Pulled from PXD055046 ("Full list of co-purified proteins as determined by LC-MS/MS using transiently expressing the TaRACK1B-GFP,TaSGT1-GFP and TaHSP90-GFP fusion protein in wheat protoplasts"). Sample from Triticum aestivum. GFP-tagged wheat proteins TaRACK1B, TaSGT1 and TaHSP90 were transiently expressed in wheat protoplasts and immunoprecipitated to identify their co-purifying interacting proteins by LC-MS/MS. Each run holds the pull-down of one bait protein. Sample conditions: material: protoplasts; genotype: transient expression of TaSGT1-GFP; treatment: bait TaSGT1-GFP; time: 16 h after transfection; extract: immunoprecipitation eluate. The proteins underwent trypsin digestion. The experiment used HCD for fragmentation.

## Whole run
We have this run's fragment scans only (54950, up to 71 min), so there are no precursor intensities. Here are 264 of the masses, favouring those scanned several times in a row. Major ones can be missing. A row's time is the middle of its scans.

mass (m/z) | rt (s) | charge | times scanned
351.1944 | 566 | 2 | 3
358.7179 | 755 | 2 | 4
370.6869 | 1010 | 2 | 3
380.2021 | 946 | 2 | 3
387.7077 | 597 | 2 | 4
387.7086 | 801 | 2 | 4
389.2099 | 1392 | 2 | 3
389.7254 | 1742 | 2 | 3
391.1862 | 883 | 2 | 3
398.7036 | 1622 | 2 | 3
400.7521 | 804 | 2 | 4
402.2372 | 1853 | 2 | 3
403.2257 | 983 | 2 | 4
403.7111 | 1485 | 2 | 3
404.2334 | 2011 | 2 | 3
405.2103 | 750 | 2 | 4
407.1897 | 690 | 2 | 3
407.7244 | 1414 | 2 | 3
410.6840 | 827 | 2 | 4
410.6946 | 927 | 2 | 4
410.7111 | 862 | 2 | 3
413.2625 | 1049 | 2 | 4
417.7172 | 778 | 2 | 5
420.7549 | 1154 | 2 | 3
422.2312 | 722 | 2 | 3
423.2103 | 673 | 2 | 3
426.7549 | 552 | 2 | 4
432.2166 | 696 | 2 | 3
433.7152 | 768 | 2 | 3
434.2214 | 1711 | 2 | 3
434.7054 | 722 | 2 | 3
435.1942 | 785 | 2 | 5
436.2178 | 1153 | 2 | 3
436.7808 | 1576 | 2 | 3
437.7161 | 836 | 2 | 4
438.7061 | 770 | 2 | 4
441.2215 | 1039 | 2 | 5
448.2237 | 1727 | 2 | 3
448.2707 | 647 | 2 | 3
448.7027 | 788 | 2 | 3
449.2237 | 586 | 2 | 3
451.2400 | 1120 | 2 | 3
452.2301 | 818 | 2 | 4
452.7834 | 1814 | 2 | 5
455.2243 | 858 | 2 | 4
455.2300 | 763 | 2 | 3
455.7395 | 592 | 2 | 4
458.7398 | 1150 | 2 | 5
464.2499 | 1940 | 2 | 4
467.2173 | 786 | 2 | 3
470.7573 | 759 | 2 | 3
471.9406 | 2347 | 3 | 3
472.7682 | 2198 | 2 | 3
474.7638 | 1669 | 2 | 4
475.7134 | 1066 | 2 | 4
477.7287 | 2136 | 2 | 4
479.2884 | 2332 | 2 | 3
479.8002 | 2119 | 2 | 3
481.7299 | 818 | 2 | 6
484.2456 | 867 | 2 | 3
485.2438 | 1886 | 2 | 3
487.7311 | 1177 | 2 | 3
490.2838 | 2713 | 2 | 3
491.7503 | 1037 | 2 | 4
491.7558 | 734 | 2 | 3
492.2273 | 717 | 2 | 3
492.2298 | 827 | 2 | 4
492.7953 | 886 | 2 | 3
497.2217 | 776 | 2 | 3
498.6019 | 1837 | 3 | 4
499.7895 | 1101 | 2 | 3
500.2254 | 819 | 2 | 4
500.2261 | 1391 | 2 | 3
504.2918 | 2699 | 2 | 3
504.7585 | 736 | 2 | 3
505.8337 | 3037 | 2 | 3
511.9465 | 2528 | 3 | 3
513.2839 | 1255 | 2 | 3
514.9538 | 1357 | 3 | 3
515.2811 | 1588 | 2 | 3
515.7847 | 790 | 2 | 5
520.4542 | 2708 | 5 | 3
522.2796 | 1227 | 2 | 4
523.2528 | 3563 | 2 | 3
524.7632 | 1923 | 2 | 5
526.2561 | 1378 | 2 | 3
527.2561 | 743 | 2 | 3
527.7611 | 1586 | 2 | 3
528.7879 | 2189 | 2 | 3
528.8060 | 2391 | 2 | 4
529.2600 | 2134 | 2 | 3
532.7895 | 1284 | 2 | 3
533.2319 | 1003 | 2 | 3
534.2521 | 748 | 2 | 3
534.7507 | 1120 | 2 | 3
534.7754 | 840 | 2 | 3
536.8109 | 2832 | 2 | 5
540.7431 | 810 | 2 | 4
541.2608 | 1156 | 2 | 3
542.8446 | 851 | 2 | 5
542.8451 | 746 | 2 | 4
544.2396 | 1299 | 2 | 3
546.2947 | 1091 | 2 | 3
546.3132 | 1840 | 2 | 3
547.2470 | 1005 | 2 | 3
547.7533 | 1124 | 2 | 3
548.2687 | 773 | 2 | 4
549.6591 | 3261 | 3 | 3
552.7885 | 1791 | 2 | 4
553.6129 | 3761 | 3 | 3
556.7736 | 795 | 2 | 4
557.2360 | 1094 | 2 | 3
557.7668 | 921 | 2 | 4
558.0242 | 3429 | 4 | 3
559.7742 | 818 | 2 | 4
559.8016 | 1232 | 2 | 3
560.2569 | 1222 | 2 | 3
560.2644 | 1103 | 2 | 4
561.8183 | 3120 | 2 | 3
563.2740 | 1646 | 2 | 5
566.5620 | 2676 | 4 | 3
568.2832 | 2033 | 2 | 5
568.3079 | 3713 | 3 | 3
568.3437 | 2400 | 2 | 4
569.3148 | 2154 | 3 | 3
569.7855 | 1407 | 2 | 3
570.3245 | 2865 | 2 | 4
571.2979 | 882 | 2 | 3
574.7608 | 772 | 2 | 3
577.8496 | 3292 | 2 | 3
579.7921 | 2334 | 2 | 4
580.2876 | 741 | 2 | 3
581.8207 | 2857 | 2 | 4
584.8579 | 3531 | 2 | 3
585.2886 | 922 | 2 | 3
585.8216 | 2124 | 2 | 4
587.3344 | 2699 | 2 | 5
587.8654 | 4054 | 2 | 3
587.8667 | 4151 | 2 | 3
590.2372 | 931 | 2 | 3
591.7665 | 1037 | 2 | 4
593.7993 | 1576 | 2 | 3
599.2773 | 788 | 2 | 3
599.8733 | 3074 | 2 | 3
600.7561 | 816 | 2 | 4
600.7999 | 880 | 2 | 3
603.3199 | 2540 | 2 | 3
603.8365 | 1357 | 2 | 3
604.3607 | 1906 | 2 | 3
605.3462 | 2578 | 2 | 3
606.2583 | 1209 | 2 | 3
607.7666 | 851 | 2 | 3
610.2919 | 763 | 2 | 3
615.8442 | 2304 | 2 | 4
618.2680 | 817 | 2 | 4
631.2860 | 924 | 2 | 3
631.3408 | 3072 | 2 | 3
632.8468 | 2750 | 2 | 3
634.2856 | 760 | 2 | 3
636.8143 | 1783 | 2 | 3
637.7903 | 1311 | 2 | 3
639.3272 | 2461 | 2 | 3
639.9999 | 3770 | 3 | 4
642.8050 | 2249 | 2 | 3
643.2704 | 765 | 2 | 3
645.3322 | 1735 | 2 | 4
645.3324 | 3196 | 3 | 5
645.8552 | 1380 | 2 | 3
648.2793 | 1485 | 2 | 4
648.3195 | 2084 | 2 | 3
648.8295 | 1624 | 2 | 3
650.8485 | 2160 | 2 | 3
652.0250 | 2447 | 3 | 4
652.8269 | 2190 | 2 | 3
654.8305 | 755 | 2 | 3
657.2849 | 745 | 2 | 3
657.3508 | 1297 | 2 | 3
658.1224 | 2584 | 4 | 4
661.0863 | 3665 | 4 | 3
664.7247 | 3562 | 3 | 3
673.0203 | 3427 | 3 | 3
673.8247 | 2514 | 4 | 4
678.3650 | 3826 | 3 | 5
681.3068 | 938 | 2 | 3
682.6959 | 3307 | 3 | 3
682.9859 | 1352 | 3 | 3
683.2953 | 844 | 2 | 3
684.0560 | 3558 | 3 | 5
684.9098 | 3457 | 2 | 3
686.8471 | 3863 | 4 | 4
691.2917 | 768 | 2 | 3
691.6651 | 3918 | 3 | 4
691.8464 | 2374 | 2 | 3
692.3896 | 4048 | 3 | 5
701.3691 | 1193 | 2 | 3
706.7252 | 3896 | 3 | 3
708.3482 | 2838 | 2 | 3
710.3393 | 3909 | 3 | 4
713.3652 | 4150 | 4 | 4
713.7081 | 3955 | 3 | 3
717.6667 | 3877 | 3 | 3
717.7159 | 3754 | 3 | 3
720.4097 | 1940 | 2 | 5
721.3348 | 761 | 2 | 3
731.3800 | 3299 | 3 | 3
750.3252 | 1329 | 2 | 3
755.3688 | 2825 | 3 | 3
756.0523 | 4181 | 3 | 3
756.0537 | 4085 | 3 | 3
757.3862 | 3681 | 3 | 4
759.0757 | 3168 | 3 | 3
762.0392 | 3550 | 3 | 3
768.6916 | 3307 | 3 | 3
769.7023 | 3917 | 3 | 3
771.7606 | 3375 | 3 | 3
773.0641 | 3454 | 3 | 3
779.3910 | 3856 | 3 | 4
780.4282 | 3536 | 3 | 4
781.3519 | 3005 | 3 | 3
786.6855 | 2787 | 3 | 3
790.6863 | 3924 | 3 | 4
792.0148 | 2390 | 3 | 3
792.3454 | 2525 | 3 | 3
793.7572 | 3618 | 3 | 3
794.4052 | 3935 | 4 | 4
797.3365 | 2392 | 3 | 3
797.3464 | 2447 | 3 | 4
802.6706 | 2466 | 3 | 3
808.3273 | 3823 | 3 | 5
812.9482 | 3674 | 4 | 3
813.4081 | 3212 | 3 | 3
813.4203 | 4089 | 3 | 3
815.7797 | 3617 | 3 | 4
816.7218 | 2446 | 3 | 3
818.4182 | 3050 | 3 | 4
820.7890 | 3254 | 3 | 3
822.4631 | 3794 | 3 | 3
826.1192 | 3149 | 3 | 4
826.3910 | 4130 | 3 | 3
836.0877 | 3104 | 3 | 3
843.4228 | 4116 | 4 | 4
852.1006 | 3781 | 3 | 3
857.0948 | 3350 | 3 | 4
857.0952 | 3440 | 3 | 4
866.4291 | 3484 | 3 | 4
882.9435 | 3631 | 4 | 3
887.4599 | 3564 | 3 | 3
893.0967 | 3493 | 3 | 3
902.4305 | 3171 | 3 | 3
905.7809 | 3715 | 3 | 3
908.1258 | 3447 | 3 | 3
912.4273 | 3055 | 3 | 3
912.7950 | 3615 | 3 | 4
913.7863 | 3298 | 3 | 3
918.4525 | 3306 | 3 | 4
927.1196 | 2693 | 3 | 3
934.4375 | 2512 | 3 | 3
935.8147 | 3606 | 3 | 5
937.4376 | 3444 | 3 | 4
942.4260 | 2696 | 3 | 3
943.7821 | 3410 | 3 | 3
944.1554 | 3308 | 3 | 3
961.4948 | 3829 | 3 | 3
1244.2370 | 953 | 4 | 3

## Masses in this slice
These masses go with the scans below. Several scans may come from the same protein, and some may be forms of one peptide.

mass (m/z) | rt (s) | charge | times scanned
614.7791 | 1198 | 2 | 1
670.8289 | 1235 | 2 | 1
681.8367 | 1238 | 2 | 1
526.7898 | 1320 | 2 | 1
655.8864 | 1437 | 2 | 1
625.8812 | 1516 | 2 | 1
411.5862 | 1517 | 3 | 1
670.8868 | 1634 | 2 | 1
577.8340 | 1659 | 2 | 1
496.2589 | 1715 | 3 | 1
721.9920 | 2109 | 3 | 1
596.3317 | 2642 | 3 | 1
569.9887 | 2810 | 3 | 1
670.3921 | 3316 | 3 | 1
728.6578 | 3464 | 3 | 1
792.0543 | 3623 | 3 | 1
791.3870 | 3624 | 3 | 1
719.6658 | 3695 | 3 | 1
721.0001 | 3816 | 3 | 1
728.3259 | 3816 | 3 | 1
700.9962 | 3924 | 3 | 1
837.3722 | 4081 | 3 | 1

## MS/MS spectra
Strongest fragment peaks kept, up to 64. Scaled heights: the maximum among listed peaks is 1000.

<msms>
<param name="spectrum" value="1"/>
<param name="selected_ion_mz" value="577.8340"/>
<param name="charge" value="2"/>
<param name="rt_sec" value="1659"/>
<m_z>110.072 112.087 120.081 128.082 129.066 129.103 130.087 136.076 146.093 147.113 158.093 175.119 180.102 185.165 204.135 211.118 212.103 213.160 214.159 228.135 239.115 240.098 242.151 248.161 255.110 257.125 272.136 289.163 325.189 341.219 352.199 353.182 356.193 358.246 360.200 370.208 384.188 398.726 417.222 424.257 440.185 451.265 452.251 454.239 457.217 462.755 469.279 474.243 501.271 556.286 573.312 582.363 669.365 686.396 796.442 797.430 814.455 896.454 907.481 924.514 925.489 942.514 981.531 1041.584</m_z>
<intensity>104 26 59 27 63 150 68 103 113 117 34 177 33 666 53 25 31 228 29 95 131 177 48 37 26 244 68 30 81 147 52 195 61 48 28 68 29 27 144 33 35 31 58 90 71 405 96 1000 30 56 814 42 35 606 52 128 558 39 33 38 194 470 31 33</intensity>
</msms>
Ranking: {"LVQQLVGGANR": "99%"}
Peaks accounted for: [(112.087, "imm. R-NH3"), (129.066, "int. GA"), (158.093, "y1-NH3"), (175.119, "y1"), (185.165, "a2"), (213.160, "b2"), (228.135, "int. VQ"), (242.151, "int. QL"), (257.125, "int. QQ"), (272.136, "y2-NH3"), (289.163, "y2"), (341.219, "b3"), (356.193, "int. VQQ"), (360.200, "y3"), (370.208, "int. QQL"), (417.222, "y4"), (451.265, "b4-H2O"), (452.251, "b4-NH3"), (457.217, "y5-NH3"), (469.279, "b4"), (474.243, "y5"), (556.286, "y6-NH3"), (573.312, "y6"), (582.363, "b5"), (669.365, "y7-NH3"), (686.396, "y7"), (797.430, "y8-NH3"), (814.455, "y8"), (925.489, "y9-NH3"), (942.514, "y9"), (1041.584, "y10")]

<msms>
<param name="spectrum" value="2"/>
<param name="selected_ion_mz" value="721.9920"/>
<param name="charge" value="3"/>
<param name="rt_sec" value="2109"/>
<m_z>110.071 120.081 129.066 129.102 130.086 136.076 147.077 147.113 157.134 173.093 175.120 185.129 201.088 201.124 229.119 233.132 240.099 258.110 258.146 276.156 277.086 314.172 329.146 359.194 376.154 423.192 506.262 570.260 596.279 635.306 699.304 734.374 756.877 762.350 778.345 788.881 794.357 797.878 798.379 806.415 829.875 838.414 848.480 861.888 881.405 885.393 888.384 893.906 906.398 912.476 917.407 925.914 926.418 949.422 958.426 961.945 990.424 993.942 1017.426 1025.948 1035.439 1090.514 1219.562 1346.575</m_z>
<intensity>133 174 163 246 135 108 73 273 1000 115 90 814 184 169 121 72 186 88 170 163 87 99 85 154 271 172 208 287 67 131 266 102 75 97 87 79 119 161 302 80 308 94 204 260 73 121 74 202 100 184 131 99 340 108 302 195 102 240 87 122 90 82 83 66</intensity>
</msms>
Ranking: {"LAEQAERYEEM(ox)VEFM(ox)EK": "99%"}
Peaks accounted for: [(120.081, "imm. F"), (129.102, "y1-H2O"), (130.086, "y1-NH3"), (136.076, "imm. Y"), (147.113, "y1"), (157.134, "a2"), (173.093, "int. AE-CO"), (185.129, "b2"), (201.088, "int. AE"), (201.124, "int. VE-CO"), (229.119, "int. VE"), (240.099, "int. EQ-H2O"), (258.110, "int. EQ"), (258.146, "y2-H2O"), (276.156, "y2"), (277.086, "int. EM(ox)"), (314.172, "b3"), (329.146, "int. AEQ"), (359.194, "y3-CH4SO"), (376.154, "int. EM(ox)V"), (423.192, "y3"), (506.262, "y4-CH4SO"), (570.260, "y4"), (635.306, "y5-CH4SO"), (699.304, "y5"), (734.374, "y6-CH4SO"), (798.379, "y6"), (881.405, "y7-CH4SO"), (958.426, "y15-CH4SO 2+"), (990.424, "y15 2+"), (993.942, "y16-CH4SO 2+"), (1017.426, "y16-NH3 2+"), (1025.948, "y16 2+"), (1090.514, "b9"), (1219.562, "b10")]

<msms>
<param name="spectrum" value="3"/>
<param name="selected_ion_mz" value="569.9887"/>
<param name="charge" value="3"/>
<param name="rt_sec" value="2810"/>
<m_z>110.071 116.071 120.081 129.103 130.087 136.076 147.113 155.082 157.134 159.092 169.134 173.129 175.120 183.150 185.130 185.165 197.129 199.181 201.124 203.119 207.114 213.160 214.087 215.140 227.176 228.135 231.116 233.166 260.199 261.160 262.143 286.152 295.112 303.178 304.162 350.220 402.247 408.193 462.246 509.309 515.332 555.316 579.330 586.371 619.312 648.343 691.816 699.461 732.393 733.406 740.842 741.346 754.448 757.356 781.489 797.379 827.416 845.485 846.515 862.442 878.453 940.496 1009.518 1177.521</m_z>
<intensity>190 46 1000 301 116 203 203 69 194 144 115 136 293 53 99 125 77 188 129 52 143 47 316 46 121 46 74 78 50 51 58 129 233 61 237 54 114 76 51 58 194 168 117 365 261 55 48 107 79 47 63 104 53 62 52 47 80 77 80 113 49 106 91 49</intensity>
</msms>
Ranking: {"VIHTQPGEFLALVQR": "99%"}
Peaks accounted for: [(110.071, "imm. H"), (120.081, "imm. F"), (175.120, "y1"), (185.165, "a2"), (213.160, "b2"), (286.152, "y2-NH3"), (303.178, "y2"), (350.220, "b3"), (402.247, "y3"), (515.332, "y4"), (579.330, "b5"), (586.371, "y5"), (699.461, "y6"), (733.406, "b7"), (846.515, "y7"), (862.442, "b8"), (1009.518, "b9")]

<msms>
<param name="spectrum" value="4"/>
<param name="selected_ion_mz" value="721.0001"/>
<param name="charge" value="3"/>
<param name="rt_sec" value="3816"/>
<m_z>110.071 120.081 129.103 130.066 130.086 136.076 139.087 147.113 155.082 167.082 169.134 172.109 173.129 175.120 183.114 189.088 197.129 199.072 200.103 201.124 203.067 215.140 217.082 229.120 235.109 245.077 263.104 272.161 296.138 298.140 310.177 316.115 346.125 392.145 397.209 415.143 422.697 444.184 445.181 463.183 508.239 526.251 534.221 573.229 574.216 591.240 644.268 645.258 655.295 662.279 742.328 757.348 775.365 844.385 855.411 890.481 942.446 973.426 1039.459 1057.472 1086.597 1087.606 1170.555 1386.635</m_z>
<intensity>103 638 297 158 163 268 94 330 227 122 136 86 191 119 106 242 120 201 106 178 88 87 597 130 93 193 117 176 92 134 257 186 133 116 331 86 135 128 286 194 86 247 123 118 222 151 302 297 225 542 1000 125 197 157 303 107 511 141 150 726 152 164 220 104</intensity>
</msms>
Ranking: {"QAFDEAISELDSLSEESYK": "99%"}
Peaks accounted for: [(120.081, "imm. F"), (129.103, "y1-H2O"), (130.086, "y1-NH3"), (136.076, "imm. Y"), (147.113, "y1"), (172.109, "a2"), (173.129, "int. IS-CO"), (183.114, "int. IS-H2O"), (189.088, "int. SE-CO"), (199.072, "int. SE-H2O"), (200.103, "b2"), (201.124, "int. IS"), (203.067, "int. DS"), (217.082, "int. SE"), (229.120, "int. LD"), (235.109, "int. FD-CO"), (245.077, "int. DE"), (263.104, "int. FD"), (272.161, "int. AIS"), (310.177, "y2"), (316.115, "int. DEA"), (346.125, "int. SEE"), (392.145, "int. FDE"), (397.209, "y3"), (444.184, "b4-H2O"), (463.183, "int. AFDE"), (508.239, "y4-H2O"), (526.251, "y4"), (573.229, "b5-H2O"), (574.216, "b5-NH3"), (591.240, "b5"), (644.268, "b6-H2O"), (645.258, "b6-NH3"), (655.295, "y5"), (662.279, "b6"), (742.328, "y6"), (757.348, "b7-H2O"), (775.365, "b7"), (844.385, "b8-H2O"), (855.411, "y7"), (942.446, "y8"), (973.426, "b9-H2O"), (1039.459, "y9-H2O"), (1057.472, "y9"), (1170.555, "y10"), (1386.635, "y12")]

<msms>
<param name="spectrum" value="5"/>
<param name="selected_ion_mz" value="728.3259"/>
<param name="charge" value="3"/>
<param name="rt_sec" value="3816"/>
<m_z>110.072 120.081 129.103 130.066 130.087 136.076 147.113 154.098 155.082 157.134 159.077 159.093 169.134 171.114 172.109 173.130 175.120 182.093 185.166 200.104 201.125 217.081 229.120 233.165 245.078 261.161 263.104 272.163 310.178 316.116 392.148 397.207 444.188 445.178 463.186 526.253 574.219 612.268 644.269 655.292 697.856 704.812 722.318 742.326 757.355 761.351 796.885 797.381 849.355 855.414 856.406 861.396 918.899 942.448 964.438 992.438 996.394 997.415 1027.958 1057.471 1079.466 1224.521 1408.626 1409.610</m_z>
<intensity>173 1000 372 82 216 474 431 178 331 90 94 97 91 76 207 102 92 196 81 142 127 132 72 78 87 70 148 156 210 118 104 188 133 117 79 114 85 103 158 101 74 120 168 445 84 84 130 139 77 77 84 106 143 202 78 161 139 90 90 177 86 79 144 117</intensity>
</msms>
Compared with scan 4, the neutral mass is about 21.98 Da heavier. Recurring here: that scan's y1, y2, y3, y4, y5, y6, y7 and y8. Moved by the same mass: scan 4's y9 to 1079.466, y12 to 1408.626.
Ranking: {"QAFDEAISELDSLSEESYK and a sodium ion in place of a proton (+21.982 Da), position not fixed by the fragments": "90%"}
Peaks accounted for: [(120.081, "imm. F"), (129.103, "y1-H2O"), (130.087, "y1-NH3"), (136.076, "imm. Y"), (147.113, "y1"), (172.109, "a2"), (173.130, "int. IS-CO"), (182.093, "b2-H2O"), (200.104, "b2"), (201.125, "int. IS"), (217.081, "int. SE"), (245.078, "int. DE"), (263.104, "int. FD"), (272.163, "int. AIS"), (310.178, "y2"), (316.116, "int. DEA"), (392.148, "int. FDE"), (397.207, "y3"), (444.188, "b4-H2O"), (445.178, "b4-NH3"), (463.186, "int. AFDE"), (526.253, "y4"), (574.219, "b5-NH3"), (644.269, "b6-H2O"), (655.292, "y5"), (704.812, "y12 2+"), (722.318, "precursor-H2O 3+"), (742.326, "y6"), (757.355, "b7-H2O"), (761.351, "y13 2+"), (796.885, "y14 2+"), (797.381, "y14 2+ iso1"), (855.414, "y7"), (861.396, "y15 2+"), (918.899, "y16 2+"), (942.448, "y8"), (992.438, "y17 2+"), (1027.958, "y18 2+"), (1079.466, "y9"), (1224.521, "b11-NH3"), (1408.626, "y12")]

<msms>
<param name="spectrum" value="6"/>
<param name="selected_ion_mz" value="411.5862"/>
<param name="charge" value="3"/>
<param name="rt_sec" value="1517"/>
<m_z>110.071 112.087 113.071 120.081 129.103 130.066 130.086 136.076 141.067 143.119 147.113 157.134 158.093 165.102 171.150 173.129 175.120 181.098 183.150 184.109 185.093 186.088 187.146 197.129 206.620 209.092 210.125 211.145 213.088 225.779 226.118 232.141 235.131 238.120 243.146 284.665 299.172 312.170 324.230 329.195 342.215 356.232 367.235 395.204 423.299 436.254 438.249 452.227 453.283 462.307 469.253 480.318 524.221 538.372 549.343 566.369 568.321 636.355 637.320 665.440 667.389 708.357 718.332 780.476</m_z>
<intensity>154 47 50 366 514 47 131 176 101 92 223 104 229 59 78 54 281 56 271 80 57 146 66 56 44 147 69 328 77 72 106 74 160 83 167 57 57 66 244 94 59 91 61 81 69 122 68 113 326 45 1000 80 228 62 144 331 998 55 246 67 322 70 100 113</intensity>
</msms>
Ranking: {"NKPIIVVGT(-h2o)PGR": "90%"}
Peaks accounted for: [(112.087, "imm. R-NH3"), (113.071, "b2-H2O 2+"), (141.067, "int. GT(-h2o)"), (158.093, "y1-NH3"), (165.102, "y3 2+"), (175.120, "y1"), (181.098, "int. T(-h2o)P"), (183.150, "int. PI-CO"), (206.620, "y4 2+"), (211.145, "int. PI"), (226.118, "b2-NH3"), (232.141, "y2"), (235.131, "y5 2+"), (238.120, "int. GT(-h2o)P"), (243.146, "b2"), (284.665, "y6 2+"), (312.170, "y3-NH3"), (324.230, "int. PII"), (329.195, "y3"), (395.204, "y4-NH3"), (423.299, "int. PIIV"), (436.254, "b4-NH3"), (452.227, "y5-NH3"), (453.283, "b4"), (469.253, "y5"), (538.372, "a5"), (549.343, "b5-NH3"), (566.369, "b5"), (568.321, "y6"), (665.440, "b6"), (667.389, "y7"), (780.476, "y8")]

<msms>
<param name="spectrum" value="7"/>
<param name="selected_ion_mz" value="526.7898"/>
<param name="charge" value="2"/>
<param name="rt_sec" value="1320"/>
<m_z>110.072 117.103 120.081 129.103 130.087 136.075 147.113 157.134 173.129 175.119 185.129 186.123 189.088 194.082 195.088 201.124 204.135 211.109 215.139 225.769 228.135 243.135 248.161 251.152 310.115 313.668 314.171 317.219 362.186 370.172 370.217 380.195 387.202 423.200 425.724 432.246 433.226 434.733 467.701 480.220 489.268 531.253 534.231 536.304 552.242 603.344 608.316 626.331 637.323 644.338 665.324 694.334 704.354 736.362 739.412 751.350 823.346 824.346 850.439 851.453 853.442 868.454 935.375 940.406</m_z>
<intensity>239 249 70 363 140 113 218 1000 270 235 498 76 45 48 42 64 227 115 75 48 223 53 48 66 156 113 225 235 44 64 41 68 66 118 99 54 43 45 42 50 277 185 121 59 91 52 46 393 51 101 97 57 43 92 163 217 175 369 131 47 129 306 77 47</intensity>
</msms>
Ranking: {"AIELHGDLGK": "99%"}
Peaks accounted for: [(110.072, "imm. H"), (129.103, "y1-H2O"), (130.087, "y1-NH3"), (147.113, "y1"), (157.134, "a2"), (185.129, "b2"), (186.123, "y2-H2O"), (195.088, "int. HG"), (204.135, "y2"), (215.139, "int. IE-CO"), (243.135, "int. IE"), (251.152, "int. LH"), (310.115, "int. HGD"), (313.668, "y6 2+"), (314.171, "b3"), (317.219, "y3"), (362.186, "int. ELH-H2O"), (380.195, "int. ELH"), (423.200, "int. LHGD"), (425.724, "y8-H2O 2+"), (432.246, "y4"), (434.733, "y8 2+"), (489.268, "y5"), (608.316, "y6-H2O"), (626.331, "y6"), (736.362, "b7"), (739.412, "y7"), (850.439, "y8-H2O"), (868.454, "y8")]

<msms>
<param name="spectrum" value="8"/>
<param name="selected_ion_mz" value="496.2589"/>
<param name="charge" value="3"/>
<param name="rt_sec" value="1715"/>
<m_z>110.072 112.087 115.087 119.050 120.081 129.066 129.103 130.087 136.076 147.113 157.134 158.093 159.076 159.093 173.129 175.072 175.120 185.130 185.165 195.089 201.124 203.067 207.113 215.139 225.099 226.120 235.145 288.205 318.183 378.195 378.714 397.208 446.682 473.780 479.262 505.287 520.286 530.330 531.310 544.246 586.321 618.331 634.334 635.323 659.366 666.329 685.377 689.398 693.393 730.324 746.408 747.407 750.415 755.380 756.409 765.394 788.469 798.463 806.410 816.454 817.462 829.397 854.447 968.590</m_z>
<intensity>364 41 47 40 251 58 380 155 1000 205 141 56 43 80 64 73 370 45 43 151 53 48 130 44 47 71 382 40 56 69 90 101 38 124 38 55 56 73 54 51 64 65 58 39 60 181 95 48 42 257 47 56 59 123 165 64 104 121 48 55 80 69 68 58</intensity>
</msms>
Ranking: {"DSIGFIVHEDAKR": "85%", "another sequence or form": "15%"}
Peaks accounted for: [(110.072, "imm. H"), (112.087, "imm. R-NH3"), (120.081, "imm. F"), (158.093, "y1-NH3"), (175.072, "a2"), (175.120, "y1"), (203.067, "b2"), (318.183, "int. IGF"), (378.195, "y6 2+"), (479.262, "int. IVHE"), (586.321, "y10 2+"), (618.331, "y5"), (634.334, "y11-NH3 2+"), (755.380, "y6"), (854.447, "y7")]

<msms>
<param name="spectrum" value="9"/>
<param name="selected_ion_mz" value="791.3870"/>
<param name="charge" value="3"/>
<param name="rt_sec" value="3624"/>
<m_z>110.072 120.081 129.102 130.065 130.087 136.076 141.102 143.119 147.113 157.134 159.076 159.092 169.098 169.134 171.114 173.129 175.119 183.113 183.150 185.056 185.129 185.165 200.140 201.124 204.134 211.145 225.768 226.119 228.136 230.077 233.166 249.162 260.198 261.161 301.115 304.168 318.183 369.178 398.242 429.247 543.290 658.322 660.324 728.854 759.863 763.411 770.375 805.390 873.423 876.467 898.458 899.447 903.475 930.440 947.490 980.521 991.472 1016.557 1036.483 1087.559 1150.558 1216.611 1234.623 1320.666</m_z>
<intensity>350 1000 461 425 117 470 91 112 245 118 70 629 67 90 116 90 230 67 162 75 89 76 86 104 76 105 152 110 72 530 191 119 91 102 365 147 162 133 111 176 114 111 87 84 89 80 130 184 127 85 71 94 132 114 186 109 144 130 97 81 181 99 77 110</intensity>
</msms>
Ranking: {"ITAHPLENAWTFWFDNPQGK": "99%"}
Peaks accounted for: [(110.072, "imm. H"), (120.081, "imm. F"), (129.102, "y1-H2O"), (130.087, "y1-NH3"), (147.113, "y1"), (159.092, "imm. W"), (204.134, "y2"), (429.247, "y4"), (543.290, "y5"), (658.322, "y6"), (805.390, "y7"), (876.467, "b8"), (947.490, "b9"), (991.472, "y8"), (1216.611, "b11-H2O"), (1234.623, "b11")]

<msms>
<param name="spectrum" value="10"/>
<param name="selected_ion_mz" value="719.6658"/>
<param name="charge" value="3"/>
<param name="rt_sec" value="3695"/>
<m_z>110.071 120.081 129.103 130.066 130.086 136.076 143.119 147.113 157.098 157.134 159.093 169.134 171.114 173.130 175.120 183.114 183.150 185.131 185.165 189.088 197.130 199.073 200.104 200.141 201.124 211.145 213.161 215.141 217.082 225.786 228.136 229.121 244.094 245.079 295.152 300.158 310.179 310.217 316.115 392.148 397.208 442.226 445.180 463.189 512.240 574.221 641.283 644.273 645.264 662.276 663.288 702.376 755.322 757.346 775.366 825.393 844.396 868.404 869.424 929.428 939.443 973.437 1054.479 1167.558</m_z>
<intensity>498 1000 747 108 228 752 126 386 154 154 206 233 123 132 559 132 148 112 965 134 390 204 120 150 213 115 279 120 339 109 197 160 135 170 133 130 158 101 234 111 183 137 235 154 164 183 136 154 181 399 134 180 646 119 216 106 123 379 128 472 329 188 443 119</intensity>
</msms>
Ranking: unidentified

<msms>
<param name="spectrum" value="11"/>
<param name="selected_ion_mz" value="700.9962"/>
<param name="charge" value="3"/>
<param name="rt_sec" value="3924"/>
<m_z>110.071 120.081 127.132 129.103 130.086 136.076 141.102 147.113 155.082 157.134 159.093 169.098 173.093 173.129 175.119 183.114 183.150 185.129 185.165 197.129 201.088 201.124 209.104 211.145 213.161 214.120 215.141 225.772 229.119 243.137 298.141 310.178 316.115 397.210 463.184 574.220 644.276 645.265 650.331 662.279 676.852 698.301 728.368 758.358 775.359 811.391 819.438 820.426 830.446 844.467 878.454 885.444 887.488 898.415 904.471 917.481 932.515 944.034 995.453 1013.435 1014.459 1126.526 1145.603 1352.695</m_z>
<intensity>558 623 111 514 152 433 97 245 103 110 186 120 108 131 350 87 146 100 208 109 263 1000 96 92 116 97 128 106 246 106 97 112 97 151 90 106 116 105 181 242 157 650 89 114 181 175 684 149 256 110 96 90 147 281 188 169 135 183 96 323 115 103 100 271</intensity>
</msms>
Ranking: {"QAFDEAIAELDSLGEDSYK": "90%"}
Peaks accounted for: [(120.081, "imm. F"), (129.103, "y1-H2O"), (130.086, "y1-NH3"), (136.076, "imm. Y"), (147.113, "y1"), (310.178, "y2"), (316.115, "int. DEA"), (397.210, "y3"), (463.184, "int. AFDE"), (574.220, "b5-NH3"), (644.276, "b6-H2O"), (662.279, "b6"), (698.301, "y6"), (775.359, "b7"), (811.391, "y7"), (898.415, "y8"), (1013.435, "y9"), (1126.526, "y10")]

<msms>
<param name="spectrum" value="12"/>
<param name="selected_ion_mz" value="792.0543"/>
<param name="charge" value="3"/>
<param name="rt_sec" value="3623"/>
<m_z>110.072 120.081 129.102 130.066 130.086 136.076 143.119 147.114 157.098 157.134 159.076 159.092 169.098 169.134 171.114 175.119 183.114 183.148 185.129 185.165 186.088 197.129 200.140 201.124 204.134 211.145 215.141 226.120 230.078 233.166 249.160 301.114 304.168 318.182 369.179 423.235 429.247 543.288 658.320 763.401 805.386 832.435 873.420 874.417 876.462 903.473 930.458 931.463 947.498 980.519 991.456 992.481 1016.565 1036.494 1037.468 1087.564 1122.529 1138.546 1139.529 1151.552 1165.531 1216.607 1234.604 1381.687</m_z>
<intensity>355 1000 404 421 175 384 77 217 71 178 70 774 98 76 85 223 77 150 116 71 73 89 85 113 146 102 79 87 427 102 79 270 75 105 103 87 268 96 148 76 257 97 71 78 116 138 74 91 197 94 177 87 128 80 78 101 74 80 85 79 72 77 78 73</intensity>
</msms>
Ranking: {"ITAHPLENAWTFWFDNPQGK isolated at M+2": "99%"}
Peaks accounted for: [(110.072, "imm. H"), (120.081, "imm. F"), (129.102, "y1-H2O"), (130.086, "y1-NH3"), (147.114, "y1"), (159.092, "imm. W"), (183.148, "int. PL-CO"), (186.088, "int. NA"), (197.129, "b2-H2O"), (204.134, "y2"), (211.145, "int. PL"), (215.141, "b2"), (226.120, "int. PQ"), (230.078, "int. DN"), (423.235, "b4"), (429.247, "y4"), (543.288, "y5"), (658.320, "y6"), (805.386, "y7"), (876.462, "b8"), (930.458, "b9-NH3"), (931.463, "b9-NH3 iso1"), (947.498, "b9"), (991.456, "y8"), (1138.546, "y9"), (1216.607, "b11-H2O"), (1234.604, "b11"), (1381.687, "b12")]

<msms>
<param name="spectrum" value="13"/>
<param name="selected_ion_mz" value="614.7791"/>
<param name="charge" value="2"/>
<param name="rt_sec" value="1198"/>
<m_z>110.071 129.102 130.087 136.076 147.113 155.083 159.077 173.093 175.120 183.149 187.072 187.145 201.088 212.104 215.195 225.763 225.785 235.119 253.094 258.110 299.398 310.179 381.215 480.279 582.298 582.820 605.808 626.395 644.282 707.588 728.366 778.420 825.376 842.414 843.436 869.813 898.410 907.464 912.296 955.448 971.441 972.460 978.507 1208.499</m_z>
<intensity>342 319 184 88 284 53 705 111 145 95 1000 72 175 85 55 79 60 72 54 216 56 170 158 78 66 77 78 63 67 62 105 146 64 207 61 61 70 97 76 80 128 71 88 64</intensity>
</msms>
Ranking: {"DAAENTM(ox)VAYK": "99%"}
Peaks accounted for: [(129.102, "y1-H2O"), (130.087, "y1-NH3"), (136.076, "imm. Y"), (147.113, "y1"), (159.077, "a2"), (173.093, "int. AE-CO"), (187.072, "b2"), (201.088, "int. AE"), (258.110, "b3"), (310.179, "y2"), (381.215, "y3"), (480.279, "y4"), (728.366, "y6"), (825.376, "y7-NH3"), (842.414, "y7"), (971.441, "y8")]

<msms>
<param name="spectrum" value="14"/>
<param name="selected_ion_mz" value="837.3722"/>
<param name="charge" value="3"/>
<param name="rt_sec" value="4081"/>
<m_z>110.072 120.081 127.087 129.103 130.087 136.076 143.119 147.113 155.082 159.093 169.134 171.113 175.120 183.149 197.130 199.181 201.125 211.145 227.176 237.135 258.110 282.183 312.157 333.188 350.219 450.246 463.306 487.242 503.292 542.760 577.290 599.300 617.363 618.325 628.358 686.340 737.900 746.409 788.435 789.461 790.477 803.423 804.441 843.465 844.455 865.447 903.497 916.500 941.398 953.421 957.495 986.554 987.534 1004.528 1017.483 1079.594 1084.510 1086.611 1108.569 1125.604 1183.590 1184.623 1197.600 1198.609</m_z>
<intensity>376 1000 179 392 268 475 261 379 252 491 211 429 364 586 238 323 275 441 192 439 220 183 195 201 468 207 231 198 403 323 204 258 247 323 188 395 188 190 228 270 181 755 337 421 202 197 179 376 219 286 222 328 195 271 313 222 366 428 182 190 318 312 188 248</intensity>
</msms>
Ranking: {"APDPEGDSTAVQEFLENMEGAFR": "55%", "another sequence or form": "45%"}
Peaks accounted for: [(120.081, "imm. F"), (175.120, "y1"), (450.246, "y4"), (941.398, "b10"), (953.421, "y8")]

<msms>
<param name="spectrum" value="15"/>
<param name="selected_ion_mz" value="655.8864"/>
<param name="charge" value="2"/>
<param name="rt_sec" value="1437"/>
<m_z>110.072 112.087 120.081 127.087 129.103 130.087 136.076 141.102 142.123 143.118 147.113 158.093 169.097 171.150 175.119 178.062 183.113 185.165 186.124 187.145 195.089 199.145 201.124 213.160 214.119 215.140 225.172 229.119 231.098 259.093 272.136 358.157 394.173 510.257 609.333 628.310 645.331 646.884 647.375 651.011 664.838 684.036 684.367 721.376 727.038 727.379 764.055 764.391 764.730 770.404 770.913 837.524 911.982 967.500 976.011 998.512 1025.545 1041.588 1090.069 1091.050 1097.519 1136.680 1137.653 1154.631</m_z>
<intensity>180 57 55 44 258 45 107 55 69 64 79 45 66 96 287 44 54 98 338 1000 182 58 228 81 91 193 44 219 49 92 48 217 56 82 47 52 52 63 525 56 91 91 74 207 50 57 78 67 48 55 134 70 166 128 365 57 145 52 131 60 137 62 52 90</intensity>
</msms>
Ranking: {"RLVQQLVGGANR": "90%"}
Peaks accounted for: [(112.087, "imm. R-NH3"), (158.093, "y1-NH3"), (175.119, "y1"), (272.136, "y2-NH3"), (646.884, "precursor-H2O 2+"), (647.375, "precursor-NH3 2+"), (837.524, "b7"), (1041.588, "y10"), (1137.653, "y11-NH3")]

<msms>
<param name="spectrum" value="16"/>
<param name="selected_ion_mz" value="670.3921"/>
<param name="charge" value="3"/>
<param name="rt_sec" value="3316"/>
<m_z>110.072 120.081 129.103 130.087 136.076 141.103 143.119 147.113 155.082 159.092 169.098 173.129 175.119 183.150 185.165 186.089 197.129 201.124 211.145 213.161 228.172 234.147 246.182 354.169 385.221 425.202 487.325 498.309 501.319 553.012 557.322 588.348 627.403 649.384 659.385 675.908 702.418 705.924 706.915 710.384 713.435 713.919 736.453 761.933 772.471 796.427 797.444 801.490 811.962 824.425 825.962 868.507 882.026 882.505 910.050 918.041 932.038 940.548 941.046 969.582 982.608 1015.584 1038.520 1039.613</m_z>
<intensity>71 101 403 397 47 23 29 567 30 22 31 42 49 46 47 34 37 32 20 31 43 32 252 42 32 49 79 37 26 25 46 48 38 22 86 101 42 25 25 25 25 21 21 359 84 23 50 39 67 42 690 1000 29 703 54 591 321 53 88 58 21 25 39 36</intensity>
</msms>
Ranking: none found

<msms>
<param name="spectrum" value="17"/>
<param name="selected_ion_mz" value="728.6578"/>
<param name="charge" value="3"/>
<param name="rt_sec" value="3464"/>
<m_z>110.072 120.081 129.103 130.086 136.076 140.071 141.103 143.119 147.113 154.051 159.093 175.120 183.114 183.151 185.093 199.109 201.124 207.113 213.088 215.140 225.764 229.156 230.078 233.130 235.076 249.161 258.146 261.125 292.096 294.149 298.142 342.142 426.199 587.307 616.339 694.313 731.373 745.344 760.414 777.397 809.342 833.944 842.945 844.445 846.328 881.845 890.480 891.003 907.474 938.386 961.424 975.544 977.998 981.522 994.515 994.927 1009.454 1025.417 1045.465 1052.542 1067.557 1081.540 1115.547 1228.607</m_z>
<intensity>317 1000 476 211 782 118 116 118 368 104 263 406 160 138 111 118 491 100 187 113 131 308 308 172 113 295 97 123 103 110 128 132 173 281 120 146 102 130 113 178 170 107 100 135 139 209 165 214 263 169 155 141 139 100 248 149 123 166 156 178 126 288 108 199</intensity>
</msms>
Ranking: {"DNLTLWTSDISEDAAEEM(ox)K": "90%"}
Peaks accounted for: [(129.103, "y1-H2O"), (130.086, "y1-NH3"), (147.113, "y1"), (159.093, "imm. W"), (230.078, "b2"), (294.149, "y2"), (426.199, "b4-H2O"), (694.313, "y6"), (745.344, "y7-CH4SO"), (809.342, "y7"), (938.386, "y8"), (961.424, "y9-CH4SO"), (1025.417, "y9"), (1228.607, "b11-H2O")]

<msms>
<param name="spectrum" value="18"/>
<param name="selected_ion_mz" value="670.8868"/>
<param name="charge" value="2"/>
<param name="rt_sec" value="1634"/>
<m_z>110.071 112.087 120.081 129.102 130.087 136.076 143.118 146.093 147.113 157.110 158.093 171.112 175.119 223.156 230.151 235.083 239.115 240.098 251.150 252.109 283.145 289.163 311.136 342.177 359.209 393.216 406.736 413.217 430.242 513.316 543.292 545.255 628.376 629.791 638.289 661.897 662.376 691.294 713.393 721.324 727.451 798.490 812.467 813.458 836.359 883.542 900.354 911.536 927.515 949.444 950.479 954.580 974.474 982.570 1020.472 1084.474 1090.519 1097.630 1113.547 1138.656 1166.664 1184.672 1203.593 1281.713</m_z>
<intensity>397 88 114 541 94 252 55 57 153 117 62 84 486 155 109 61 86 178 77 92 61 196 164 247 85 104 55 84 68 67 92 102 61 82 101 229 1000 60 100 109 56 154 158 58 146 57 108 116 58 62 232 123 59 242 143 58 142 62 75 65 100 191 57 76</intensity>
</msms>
Ranking: {"RSGIEAVVVAPSR": "99%"}
Peaks accounted for: [(112.087, "imm. R-NH3"), (157.110, "y1-H2O"), (158.093, "y1-NH3"), (175.119, "y1"), (342.177, "y3-NH3"), (359.209, "y3"), (406.736, "b8 2+"), (413.217, "y4-NH3"), (430.242, "y4"), (543.292, "b5"), (628.376, "y6"), (662.376, "precursor-NH3 2+"), (713.393, "b7"), (727.451, "y7"), (798.490, "y8"), (812.467, "b8"), (883.542, "a9"), (911.536, "b9"), (927.515, "y9"), (954.580, "a10"), (982.570, "b10"), (1097.630, "y11"), (1138.656, "a12"), (1166.664, "b12"), (1184.672, "y12")]

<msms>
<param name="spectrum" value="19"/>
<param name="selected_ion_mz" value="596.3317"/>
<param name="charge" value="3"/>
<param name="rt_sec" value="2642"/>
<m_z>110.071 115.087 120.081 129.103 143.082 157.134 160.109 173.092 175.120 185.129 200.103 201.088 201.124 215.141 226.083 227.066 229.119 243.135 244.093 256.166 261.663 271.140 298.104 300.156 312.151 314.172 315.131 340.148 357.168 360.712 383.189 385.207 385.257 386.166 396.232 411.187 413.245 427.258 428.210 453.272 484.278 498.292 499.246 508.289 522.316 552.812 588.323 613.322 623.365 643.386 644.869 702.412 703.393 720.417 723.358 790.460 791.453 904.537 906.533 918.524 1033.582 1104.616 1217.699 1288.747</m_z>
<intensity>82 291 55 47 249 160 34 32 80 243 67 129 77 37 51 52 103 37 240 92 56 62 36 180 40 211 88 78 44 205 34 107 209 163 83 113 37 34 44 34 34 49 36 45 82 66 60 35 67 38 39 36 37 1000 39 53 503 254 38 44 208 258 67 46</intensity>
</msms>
Ranking: {"AAQDIALAELAPTHPIR": "99%"}
Peaks accounted for: [(110.071, "imm. H"), (115.087, "a2"), (143.082, "b2"), (157.134, "int. IA-CO"), (173.092, "int. AE-CO"), (175.120, "y1"), (185.129, "int. IA"), (200.103, "int. AQ"), (201.088, "int. AE"), (201.124, "int. DI-CO"), (215.141, "int. EL-CO"), (229.119, "int. DI"), (243.135, "int. EL"), (244.093, "int. QD"), (256.166, "int. ALA"), (261.663, "y4 2+"), (271.140, "b3"), (300.156, "int. DIA"), (314.172, "int. LAE"), (315.131, "int. AQD"), (360.712, "y6 2+"), (385.207, "int. ALAE"), (385.257, "y3"), (386.166, "b4"), (396.232, "y7 2+"), (427.258, "int. LAEL"), (499.246, "b5"), (508.289, "y9-H2O 2+"), (522.316, "y4"), (552.812, "y10 2+"), (623.365, "y5"), (644.869, "y12 2+"), (702.412, "y6-H2O"), (703.393, "y6-NH3"), (720.417, "y6"), (791.453, "y7"), (904.537, "y8"), (1033.582, "y9"), (1104.616, "y10"), (1217.699, "y11"), (1288.747, "y12")]

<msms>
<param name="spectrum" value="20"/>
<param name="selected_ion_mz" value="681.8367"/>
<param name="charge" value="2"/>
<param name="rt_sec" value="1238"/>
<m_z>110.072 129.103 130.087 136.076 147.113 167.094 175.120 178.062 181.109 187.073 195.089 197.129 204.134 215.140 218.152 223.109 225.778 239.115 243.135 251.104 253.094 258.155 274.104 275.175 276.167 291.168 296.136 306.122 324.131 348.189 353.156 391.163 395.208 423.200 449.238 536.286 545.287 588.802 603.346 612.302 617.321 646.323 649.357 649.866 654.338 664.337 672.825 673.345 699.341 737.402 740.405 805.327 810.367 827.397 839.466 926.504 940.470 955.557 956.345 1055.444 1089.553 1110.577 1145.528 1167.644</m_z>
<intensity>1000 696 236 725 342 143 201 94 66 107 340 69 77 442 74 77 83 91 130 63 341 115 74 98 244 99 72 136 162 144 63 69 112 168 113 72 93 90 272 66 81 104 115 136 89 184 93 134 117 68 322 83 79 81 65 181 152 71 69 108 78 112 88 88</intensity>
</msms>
Ranking: {"HDAVIQSYTGSGK": "99%"}
Peaks accounted for: [(110.072, "imm. H"), (129.103, "y1-H2O"), (130.087, "y1-NH3"), (136.076, "imm. Y"), (147.113, "y1"), (187.073, "int. DA"), (204.134, "y2"), (223.109, "int. SY-CO"), (251.104, "int. SY"), (253.094, "b2"), (291.168, "y3"), (296.136, "a3"), (306.122, "b3-H2O"), (324.131, "b3"), (348.189, "y4"), (395.208, "a4"), (423.200, "b4"), (449.238, "y5"), (536.286, "b5"), (612.302, "y6"), (664.337, "b6"), (672.825, "precursor-H2O 2+"), (699.341, "y7"), (810.367, "y8-NH3"), (827.397, "y8"), (940.470, "y9"), (1110.577, "y11")]

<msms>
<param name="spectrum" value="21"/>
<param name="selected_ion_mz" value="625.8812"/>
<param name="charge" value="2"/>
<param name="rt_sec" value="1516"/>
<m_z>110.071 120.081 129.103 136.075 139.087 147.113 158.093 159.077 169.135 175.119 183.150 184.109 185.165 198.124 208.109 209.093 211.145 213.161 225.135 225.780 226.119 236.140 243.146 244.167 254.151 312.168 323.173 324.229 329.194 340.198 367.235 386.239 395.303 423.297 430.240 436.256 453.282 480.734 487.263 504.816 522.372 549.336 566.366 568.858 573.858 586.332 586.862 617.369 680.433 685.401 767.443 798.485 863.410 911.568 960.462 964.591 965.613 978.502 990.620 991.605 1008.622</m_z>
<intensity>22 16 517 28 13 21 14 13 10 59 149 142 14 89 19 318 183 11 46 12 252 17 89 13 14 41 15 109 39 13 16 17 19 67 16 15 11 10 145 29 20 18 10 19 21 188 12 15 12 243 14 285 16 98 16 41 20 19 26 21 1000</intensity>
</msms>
Relative to scan 6, this peptide measures about 18.01 Da heavier. Recurring here: scan 6's b2, b4, b5, y1 and y3. Shifted by that mass: scan 6's y5 to 487.263, y6 to 586.332, y7 to 685.401, y8 to 798.485.
Ranking: {"NKPIIVVGTPGR": "99%"}
Peaks accounted for: [(158.093, "y1-NH3"), (159.077, "int. GT"), (175.119, "y1"), (183.150, "int. PI-CO"), (185.165, "int. IV-CO"), (211.145, "int. PI"), (213.161, "int. IV"), (225.135, "b2-H2O"), (226.119, "b2-NH3"), (243.146, "b2"), (312.168, "y3-NH3"), (323.173, "b3-NH3"), (324.229, "int. PII"), (329.194, "y3"), (340.198, "b3"), (423.297, "int. PIIV"), (430.240, "y4"), (436.256, "b4-NH3"), (453.282, "b4"), (487.263, "y5"), (504.816, "y10 2+"), (549.336, "b5-NH3"), (566.366, "b5"), (568.858, "y11 2+"), (586.332, "y6"), (617.369, "precursor-NH3 2+"), (685.401, "y7"), (798.485, "y8"), (911.568, "y9"), (990.620, "y10-H2O"), (1008.622, "y10")]

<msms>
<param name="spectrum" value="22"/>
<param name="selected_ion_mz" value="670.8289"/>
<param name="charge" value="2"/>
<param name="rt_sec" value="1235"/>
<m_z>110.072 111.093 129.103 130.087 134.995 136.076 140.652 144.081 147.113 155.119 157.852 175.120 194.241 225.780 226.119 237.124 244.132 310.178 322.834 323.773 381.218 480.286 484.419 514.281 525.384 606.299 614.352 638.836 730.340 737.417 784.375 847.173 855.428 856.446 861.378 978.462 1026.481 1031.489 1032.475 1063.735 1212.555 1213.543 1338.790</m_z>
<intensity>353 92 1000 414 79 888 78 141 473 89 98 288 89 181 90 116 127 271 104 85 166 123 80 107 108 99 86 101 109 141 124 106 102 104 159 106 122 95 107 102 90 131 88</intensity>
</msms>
Against scan 13, this peptide measures about 112.10 Da heavier. Recurring here: scan 13's y1, y2, y3 and y4.
Ranking: {"KDAAENTMVAYK": "99%"}
Peaks accounted for: [(129.103, "y1-H2O"), (130.087, "y1-NH3"), (136.076, "imm. Y"), (147.113, "y1"), (226.119, "b2-H2O"), (244.132, "b2"), (310.178, "y2"), (381.218, "y3"), (480.286, "y4"), (730.340, "b7"), (861.378, "b8"), (1026.481, "y9"), (1031.489, "b10"), (1212.555, "y11")]

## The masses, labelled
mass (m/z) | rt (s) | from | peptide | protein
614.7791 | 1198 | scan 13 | DAAENTM(ox)VAYK | 14-3-3 domain-containing protein (A0A9R1FFN9)
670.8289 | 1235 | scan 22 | KDAAENTMVAYK | 14-3-3 domain-containing protein (A0A9R1FFN9)
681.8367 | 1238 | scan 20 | HDAVIQSYTGSGK | RNA helicase (A0A9R1IJR8)
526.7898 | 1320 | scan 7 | AIELHGDLGK | RNA helicase (A0A9R1IJR8)
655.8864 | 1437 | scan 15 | RLVQQLVGGANR | RNA helicase (A0A9R1IJR8)
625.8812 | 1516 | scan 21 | NKPIIVVGTPGR | RNA helicase (A0A9R1IJR8)
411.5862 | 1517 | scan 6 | NKPIIVVGT(-h2o)PGR | RNA helicase (A0A9R1IJR8)
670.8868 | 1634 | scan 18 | RSGIEAVVVAPSR | RNA helicase (A0A9R1IJR8)
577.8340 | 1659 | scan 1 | LVQQLVGGANR | RNA helicase (A0A9R1IJR8)
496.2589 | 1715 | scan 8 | DSIGFIVHEDAKR | eIF4E
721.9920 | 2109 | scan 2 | LAEQAERYEEM(ox)VEFM(ox)EK | 14-3-3 domain-containing protein (A0A9R1FFN9)
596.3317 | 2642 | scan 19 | AAQDIALAELAPTHPIR | a variant or close relative of 14-3-3 domain-containing protein (A0A9R1FFN9)
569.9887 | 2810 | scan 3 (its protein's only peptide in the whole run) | VIHTQPGEFLALVQR | VQ domain-containing protein (A0A9R1H1I5) (rests on one peptide)
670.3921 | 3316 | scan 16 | unassigned | -
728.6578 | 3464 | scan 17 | DNLTLWTSDISEDAAEEM(ox)K | 14-3-3 domain-containing protein (A0A9R1FFN9)
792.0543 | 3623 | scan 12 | ITAHPLENAWTFWFDNPQGK isolated at M+2 | eIF4E
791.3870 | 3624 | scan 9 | ITAHPLENAWTFWFDNPQGK | eIF4E
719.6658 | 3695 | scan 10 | unassigned | -
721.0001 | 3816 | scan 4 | QAFDEAISELDSLSEESYK | 14-3-3 domain-containing protein (A0A9R1FFN9)
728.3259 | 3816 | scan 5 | QAFDEAISELDSLSEESYK with a sodium ion in place of a proton (+21.982 Da) (unlocalised) | 14-3-3 domain-containing protein (A0A9R1FFN9)
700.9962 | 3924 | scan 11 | QAFDEAIAELDSLGEDSYK | a variant or close relative of 14-3-3 domain-containing protein (A0A9R1FFN9)
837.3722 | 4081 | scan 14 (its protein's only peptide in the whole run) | APDPEGDSTAVQEFLENMEGAFR (uncertain) | Vacuolar protein sorting-associated protein 9A (A0A9R1G7T6), if the peptide is right (rests on one peptide)

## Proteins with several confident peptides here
- Scans 1, 6, 7, 15, 18, 20 and 21: 6 peptides of RNA helicase (CFC21_088517, A0A9R1IJR8). These scans cover residues 196-208, 235-247, 267-278, 288-299 and 486-495 of its 601 residues.
- Scans 2, 4, 5, 11, 13, 17, 19 and 22: 7 peptides of 14-3-3 domain-containing protein (CFC21_039549, A0A9R1FFN9) or of its close relatives.
- Scans 8, 9 and 12: 2 peptides of Eukaryotic translation initiation factor 4E-1 (eIF4E, P29557). These scans cover residues 37-56 and 192-204 of its 215 residues.